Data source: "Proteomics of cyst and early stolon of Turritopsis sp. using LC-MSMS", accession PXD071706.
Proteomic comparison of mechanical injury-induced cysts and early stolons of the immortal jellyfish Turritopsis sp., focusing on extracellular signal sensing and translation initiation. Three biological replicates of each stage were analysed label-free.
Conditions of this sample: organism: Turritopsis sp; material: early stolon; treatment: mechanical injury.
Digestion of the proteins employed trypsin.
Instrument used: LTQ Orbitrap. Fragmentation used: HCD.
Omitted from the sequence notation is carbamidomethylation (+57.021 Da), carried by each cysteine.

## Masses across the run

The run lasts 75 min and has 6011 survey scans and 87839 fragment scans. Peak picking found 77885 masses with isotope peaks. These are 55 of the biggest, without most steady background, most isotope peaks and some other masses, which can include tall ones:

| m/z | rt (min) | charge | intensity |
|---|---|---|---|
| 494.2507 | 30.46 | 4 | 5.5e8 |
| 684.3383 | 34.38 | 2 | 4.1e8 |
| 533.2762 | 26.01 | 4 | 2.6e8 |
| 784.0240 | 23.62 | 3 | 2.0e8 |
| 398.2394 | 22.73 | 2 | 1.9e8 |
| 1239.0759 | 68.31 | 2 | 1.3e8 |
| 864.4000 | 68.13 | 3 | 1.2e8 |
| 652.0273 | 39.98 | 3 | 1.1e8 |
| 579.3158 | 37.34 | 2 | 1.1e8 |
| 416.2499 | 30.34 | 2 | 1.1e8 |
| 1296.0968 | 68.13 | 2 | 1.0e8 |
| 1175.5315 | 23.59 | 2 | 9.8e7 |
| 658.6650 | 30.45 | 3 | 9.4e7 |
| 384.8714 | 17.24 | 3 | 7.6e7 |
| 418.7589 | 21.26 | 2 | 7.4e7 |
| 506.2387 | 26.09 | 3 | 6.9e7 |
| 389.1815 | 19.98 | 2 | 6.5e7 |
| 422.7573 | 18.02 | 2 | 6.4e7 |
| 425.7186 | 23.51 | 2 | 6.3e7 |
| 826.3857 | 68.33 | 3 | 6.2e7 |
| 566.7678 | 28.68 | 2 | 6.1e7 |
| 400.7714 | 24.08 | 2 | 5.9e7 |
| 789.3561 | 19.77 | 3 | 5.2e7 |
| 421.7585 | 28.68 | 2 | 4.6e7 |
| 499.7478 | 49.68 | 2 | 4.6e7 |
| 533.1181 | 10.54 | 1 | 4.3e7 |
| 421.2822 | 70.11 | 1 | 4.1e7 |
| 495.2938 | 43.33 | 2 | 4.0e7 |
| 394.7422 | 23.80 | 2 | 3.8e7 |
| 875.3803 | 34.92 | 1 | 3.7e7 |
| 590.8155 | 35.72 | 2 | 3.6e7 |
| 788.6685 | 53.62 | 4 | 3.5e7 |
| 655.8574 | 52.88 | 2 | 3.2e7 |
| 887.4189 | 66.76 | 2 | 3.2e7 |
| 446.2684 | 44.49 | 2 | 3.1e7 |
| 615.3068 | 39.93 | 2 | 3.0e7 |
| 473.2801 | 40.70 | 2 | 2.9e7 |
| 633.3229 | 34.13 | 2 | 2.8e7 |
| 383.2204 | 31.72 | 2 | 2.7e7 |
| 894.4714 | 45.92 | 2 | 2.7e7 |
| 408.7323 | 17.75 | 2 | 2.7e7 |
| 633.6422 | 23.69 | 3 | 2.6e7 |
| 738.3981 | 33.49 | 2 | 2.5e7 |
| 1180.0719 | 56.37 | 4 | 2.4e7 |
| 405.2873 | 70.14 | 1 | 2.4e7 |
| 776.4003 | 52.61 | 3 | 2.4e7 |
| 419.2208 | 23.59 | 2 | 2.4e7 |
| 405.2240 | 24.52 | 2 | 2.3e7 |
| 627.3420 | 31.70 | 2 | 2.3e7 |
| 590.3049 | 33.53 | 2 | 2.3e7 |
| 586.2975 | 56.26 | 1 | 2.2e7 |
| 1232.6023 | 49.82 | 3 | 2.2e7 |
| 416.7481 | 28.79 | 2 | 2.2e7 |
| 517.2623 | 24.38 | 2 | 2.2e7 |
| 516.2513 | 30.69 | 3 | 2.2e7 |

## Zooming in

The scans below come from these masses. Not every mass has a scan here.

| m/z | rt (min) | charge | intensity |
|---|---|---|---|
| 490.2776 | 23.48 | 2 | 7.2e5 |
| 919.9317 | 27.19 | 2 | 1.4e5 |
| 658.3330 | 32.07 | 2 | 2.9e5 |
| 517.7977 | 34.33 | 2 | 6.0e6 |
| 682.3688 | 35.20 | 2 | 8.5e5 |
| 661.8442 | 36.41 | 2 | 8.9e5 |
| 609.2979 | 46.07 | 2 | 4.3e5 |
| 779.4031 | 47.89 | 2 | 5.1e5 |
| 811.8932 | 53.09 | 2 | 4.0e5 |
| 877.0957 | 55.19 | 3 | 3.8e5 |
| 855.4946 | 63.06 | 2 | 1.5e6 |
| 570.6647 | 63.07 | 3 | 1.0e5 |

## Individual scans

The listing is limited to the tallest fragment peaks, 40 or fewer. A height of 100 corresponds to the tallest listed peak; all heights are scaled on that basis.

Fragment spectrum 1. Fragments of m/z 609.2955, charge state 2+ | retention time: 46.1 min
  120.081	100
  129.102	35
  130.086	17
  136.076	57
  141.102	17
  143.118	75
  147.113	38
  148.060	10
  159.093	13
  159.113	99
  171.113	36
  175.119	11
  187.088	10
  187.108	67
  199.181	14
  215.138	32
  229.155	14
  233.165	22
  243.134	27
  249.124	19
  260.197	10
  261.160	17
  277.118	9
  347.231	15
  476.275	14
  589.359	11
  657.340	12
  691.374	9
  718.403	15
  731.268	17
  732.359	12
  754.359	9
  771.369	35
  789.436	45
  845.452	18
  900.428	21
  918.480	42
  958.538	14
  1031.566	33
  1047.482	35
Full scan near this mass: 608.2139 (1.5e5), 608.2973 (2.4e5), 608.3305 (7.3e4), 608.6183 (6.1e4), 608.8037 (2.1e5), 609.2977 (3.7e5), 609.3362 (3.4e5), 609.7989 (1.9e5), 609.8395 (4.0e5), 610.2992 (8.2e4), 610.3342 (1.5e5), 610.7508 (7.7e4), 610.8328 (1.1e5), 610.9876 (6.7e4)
Peaks accounted for: 147.113: y1 +K | 771.369: y6 | 900.428: y7 +E | 1047.482: y8 +F | 171.113: b2 +AV | 129.102: y1-H2O | 130.086: y1-NH3 | 143.118: a2 | 120.081: F immonium
Hits:
1. AVFENFDTFK [90%]

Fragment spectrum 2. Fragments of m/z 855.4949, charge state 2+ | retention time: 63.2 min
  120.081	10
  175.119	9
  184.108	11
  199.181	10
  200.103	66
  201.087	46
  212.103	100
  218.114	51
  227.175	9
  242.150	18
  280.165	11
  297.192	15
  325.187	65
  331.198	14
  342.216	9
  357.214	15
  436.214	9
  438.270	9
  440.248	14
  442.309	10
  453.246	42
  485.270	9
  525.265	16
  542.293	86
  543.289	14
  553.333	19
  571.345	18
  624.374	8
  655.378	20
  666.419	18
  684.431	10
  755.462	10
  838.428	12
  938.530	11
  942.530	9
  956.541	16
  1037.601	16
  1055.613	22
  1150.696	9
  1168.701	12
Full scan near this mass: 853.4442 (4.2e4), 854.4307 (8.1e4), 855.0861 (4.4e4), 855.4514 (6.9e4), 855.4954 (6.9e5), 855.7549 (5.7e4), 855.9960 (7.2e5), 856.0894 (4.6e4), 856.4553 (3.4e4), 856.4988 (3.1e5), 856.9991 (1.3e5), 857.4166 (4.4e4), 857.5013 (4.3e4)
Peaks accounted for: 218.114: y2 +QA | 331.198: y3 +I | 542.293: y5 +PN | 655.378: y6 +L | 227.175: b2 +LL | 571.345: b6 | 684.431: b7 +I | 755.462: b8 +A | 956.541: b11 +SGG | 1055.613: b12 +V | 1168.701: b13 +L | 200.103: y2-H2O | 201.087: y2-NH3 | 525.265: y5-NH3 | 553.333: b6-H2O | 666.419: b7-H2O | 938.530: b11-H2O | 1037.601: b12-H2O | 1150.696: b13-H2O | 199.181: a2 | 184.108: internal PN-CO | 212.103: internal PN | 242.150: internal IQ | 325.187: internal LPN | 357.214: internal LSGV | 438.270: internal LPNI | 453.246: internal PNIQ
Hits:
1. LLSGVTIASGGVLPNIQA [99%]

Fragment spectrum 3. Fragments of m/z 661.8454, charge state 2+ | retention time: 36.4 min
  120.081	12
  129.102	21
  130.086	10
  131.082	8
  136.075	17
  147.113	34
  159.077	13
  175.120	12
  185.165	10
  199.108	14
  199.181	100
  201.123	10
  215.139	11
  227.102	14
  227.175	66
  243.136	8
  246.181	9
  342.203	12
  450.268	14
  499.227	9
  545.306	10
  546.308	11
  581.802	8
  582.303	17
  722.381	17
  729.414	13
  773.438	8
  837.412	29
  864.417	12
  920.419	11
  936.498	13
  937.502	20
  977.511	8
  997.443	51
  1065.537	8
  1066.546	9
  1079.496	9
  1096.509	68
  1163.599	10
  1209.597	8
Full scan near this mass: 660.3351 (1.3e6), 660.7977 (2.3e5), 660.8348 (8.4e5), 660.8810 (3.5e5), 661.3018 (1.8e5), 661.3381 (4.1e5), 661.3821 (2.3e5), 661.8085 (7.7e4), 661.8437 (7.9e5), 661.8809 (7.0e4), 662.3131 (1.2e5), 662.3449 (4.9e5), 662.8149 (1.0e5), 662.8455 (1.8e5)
Peaks accounted for: 147.113: y1 +K | 246.181: y2 +V | 450.268: y4 +GF | 722.381: y7 +NGT | 837.412: y8 +D | 997.443: y9 +C | 499.227: y9^2 | 1096.509: y10 +V | 1209.597: y11 +L | 227.175: b2 +IL | 129.102: y1-H2O | 130.086: y1-NH3 | 1079.496: y10-NH3 | 199.181: a2 | 131.082: internal GT-CO | 159.077: internal GT | 120.081: F immonium
Hits:
1. ILVCDNGTGFVK [85%]
2. IIVCDNGTGFVK [10%]
The sequence fits with Ile and with Leu.

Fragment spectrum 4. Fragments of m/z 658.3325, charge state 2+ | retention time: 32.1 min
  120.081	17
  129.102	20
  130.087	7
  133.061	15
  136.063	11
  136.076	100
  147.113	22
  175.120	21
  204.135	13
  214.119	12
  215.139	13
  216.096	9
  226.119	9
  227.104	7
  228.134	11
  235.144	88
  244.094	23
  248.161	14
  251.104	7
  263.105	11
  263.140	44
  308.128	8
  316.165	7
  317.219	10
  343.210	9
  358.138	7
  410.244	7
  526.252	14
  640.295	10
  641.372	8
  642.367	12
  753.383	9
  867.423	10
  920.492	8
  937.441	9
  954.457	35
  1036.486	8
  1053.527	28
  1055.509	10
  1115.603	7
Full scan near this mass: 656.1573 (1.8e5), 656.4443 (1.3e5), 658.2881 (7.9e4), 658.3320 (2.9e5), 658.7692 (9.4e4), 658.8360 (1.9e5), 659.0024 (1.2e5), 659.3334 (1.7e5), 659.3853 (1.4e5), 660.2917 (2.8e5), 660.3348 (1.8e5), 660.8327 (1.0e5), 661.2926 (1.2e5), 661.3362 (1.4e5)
Peaks accounted for: 147.113: y1 +K | 248.161: y2 +T | 526.252: y4 +YD | 640.295: y5 +N | 753.383: y6 +L | 867.423: y7 +N | 954.457: y8 +S | 1053.527: y9 +V | 263.140: b2 +VY | 129.102: y1-H2O | 130.087: y1-NH3 | 937.441: y8-NH3 | 1036.486: y9-NH3 | 235.144: a2 | 228.134: internal NL | 136.076: Y immonium
Hits:
1. VYVSNLNYDTK [99%]

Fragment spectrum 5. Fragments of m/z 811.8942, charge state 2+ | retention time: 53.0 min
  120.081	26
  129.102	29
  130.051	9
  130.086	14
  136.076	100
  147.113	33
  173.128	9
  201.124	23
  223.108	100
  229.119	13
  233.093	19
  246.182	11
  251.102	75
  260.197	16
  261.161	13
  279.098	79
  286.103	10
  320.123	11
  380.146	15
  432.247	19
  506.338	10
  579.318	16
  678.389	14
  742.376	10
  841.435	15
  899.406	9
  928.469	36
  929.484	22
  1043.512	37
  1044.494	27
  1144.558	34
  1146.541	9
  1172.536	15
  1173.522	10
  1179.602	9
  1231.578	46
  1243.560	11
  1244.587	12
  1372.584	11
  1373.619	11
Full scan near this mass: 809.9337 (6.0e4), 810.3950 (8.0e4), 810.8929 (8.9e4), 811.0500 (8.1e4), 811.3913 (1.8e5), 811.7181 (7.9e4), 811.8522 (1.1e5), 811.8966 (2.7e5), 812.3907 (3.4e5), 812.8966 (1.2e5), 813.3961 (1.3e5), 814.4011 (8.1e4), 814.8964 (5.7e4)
Peaks accounted for: 147.113: y1 +K | 246.182: y2 +V | 506.338: y4 +FL | 678.389: y6 +GD | 841.435: y7 +Y | 928.469: y8 +S | 1043.512: y9 +D | 1144.558: y10 +T | 1231.578: y11 +S | 279.098: b2 +YD | 129.102: y1-H2O | 130.086: y1-NH3 | 251.102: a2 | 173.128: internal LS-CO | 201.124: internal LS | 229.119: internal DL | 261.161: internal FL | 320.123: internal GDF | 120.081: F immonium | 136.076: Y immonium
Hits:
1. YDLSTDSYGDFLVK [90%]

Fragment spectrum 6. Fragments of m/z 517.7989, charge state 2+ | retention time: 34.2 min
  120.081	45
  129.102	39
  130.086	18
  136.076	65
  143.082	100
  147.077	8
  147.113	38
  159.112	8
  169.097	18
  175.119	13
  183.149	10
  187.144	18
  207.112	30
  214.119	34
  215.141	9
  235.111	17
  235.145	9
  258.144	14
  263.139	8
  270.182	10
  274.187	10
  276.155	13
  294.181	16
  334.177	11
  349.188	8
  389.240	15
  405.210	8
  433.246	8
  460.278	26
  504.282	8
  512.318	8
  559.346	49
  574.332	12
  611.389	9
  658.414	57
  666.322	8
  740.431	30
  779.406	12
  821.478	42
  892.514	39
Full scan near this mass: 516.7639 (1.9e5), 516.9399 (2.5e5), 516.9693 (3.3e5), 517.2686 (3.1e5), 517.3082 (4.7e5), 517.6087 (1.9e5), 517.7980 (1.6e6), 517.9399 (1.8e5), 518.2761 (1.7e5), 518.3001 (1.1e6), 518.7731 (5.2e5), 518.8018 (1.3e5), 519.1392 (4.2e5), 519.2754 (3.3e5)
Peaks accounted for: 147.113: y1 +K | 276.155: y2 +E | 389.240: y3 +L | 460.278: y4 +A | 559.346: y5 +V | 658.414: y6 +V | 821.478: y7 +Y | 892.514: y8 +A | 143.082: b2 +AA | 214.119: b3 +A | 129.102: y1-H2O | 130.086: y1-NH3 | 258.144: y2-H2O | 235.145: internal YV-CO | 263.139: internal YV | 270.182: internal VVA | 334.177: internal AYV | 433.246: internal AYVV | 136.076: Y immonium
Hits:
1. AAAYVVALEK [99%]

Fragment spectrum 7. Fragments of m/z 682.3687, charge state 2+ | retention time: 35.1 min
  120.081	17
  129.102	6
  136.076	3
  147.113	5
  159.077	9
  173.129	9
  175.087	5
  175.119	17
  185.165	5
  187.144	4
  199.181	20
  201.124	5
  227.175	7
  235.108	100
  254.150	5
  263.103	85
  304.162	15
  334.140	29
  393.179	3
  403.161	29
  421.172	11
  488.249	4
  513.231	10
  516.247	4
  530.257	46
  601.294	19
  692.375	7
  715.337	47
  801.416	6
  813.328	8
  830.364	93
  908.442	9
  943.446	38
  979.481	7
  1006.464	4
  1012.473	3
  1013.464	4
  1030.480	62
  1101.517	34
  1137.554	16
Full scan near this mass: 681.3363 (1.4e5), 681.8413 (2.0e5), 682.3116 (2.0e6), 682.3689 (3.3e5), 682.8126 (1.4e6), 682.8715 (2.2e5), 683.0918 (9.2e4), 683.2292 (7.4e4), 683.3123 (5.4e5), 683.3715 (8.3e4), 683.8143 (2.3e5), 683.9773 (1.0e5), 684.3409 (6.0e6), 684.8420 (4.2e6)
Peaks accounted for: 147.113: y1 +K | 692.375: y7 | 908.442: y9 +SE | 979.481: y10 +A | 1137.554: y12 +SA | 227.175: b2 +II | 129.102: y1-H2O | 199.181: a2 | 120.081: F immonium
Hits:
1. IISAASEGGANVFK [90%]
Likely also present: DFASIDNAPEER/2 at m/z 682.31, with 175.119: y1 | 263.103: b2 | 304.162: y2 | 334.140: b3 | 421.172: b4 | 530.257: y4 | 601.294: y5 | 715.337: y6 | 830.364: y7 | 943.446: y8 | 1030.480: y9 | 1101.517: y10

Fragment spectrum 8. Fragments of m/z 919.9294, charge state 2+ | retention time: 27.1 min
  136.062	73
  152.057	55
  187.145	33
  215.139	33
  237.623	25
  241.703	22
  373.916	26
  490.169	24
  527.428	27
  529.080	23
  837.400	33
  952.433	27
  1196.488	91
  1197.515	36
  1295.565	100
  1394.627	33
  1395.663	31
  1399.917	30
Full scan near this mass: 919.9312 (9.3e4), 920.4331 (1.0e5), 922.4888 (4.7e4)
Peaks accounted for: 837.400: y8 | 952.433: y9 +D | 1196.488: y11 +DE | 1295.565: y12 +V | 1394.627: y13 +V | 215.139: b2 +IT | 187.145: a2
Hits:
1. ITETVVDEDGNSTTETK [90%]

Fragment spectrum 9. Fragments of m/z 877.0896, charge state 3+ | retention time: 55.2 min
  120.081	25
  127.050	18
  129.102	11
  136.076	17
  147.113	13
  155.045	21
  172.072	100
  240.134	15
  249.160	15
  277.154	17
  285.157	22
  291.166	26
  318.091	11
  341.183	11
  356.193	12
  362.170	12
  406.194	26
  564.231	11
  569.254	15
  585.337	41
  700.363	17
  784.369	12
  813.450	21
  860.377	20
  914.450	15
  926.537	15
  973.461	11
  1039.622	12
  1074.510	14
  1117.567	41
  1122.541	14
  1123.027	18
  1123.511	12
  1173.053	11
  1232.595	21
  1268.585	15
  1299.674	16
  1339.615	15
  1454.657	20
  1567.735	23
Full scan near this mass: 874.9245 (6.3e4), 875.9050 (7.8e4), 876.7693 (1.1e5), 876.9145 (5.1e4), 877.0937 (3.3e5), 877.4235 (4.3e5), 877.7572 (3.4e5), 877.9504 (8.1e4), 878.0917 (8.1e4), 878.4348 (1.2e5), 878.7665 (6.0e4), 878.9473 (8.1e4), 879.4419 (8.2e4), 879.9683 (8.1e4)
Peaks accounted for: no ion series assigned
Hits: unassigned

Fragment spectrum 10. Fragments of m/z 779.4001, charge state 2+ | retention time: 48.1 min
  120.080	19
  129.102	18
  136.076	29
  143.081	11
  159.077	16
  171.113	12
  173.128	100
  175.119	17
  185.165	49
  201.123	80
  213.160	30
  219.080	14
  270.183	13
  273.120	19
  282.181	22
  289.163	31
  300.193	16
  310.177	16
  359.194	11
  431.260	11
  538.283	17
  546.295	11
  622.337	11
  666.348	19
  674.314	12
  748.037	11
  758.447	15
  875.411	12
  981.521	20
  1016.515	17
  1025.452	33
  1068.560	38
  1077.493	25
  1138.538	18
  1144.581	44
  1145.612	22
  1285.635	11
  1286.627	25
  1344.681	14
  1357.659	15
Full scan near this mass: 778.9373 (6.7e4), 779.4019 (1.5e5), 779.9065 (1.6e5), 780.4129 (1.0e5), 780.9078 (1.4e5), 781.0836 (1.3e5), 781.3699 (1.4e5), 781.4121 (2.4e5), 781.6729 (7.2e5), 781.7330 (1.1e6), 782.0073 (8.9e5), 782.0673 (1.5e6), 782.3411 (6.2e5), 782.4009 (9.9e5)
Peaks accounted for: 310.177: y2 +YK | 538.283: y4 +EV | 666.348: y5 +Q | 981.521: y8 +TTL | 1068.560: y9 +S | 1286.627: y11 +SM | 1357.659: y12 +A | 201.123: b2 +SL | 359.194: b4 +AS | 129.102: y1-H2O | 173.128: a2 | 159.077: internal AS | 219.080: internal SM | 136.076: Y immonium
Hits:
1. SLASMSTTLQEVYK [99%]

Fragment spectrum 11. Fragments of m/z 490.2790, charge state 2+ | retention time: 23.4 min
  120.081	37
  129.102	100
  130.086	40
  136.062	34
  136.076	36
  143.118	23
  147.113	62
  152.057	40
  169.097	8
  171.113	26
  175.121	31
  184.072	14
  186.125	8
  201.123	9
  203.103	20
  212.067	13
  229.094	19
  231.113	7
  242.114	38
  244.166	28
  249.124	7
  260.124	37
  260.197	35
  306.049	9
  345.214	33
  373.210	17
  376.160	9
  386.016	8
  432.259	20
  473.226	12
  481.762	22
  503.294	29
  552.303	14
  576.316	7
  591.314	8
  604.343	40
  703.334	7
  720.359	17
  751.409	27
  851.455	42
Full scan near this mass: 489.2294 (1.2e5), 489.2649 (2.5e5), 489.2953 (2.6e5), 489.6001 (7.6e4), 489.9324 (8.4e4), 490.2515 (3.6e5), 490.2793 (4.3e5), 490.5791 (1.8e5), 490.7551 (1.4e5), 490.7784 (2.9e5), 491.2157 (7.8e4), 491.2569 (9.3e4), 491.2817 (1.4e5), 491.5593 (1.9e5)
Peaks accounted for: 147.113: y1 +K | 260.197: y2 +L | 552.303: y4 +YE | 851.455: y7 +GEI | 186.125: b2 +KG | 591.314: b5 +EIY | 720.359: b6 +E | 129.102: y1-H2O | 130.086: y1-NH3 | 169.097: b2-NH3 | 703.334: b6-NH3 | 481.762: precursor-NH3^2 | 136.076: Y immonium
Hits:
1. KGEIYELK [99%]

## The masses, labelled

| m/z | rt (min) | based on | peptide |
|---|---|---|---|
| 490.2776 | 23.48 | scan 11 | KGEIYELK |
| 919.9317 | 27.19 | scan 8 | ITETVVDEDGNSTTETK |
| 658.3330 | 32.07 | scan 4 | VYVSNLNYDTK |
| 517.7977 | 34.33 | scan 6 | AAAYVVALEK |
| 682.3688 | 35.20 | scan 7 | IISAASEGGANVFK |
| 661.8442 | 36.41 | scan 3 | ILVCDNGTGFVK |
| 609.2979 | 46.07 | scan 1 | AVFENFDTFK |
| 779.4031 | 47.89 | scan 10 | SLASMSTTLQEVYK |
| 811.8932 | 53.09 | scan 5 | YDLSTDSYGDFLVK |
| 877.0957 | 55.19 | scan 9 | not assigned |
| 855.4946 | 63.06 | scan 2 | LLSGVTIASGGVLPNIQA |
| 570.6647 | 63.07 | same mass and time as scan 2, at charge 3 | LLSGVTIASGGVLPNIQA |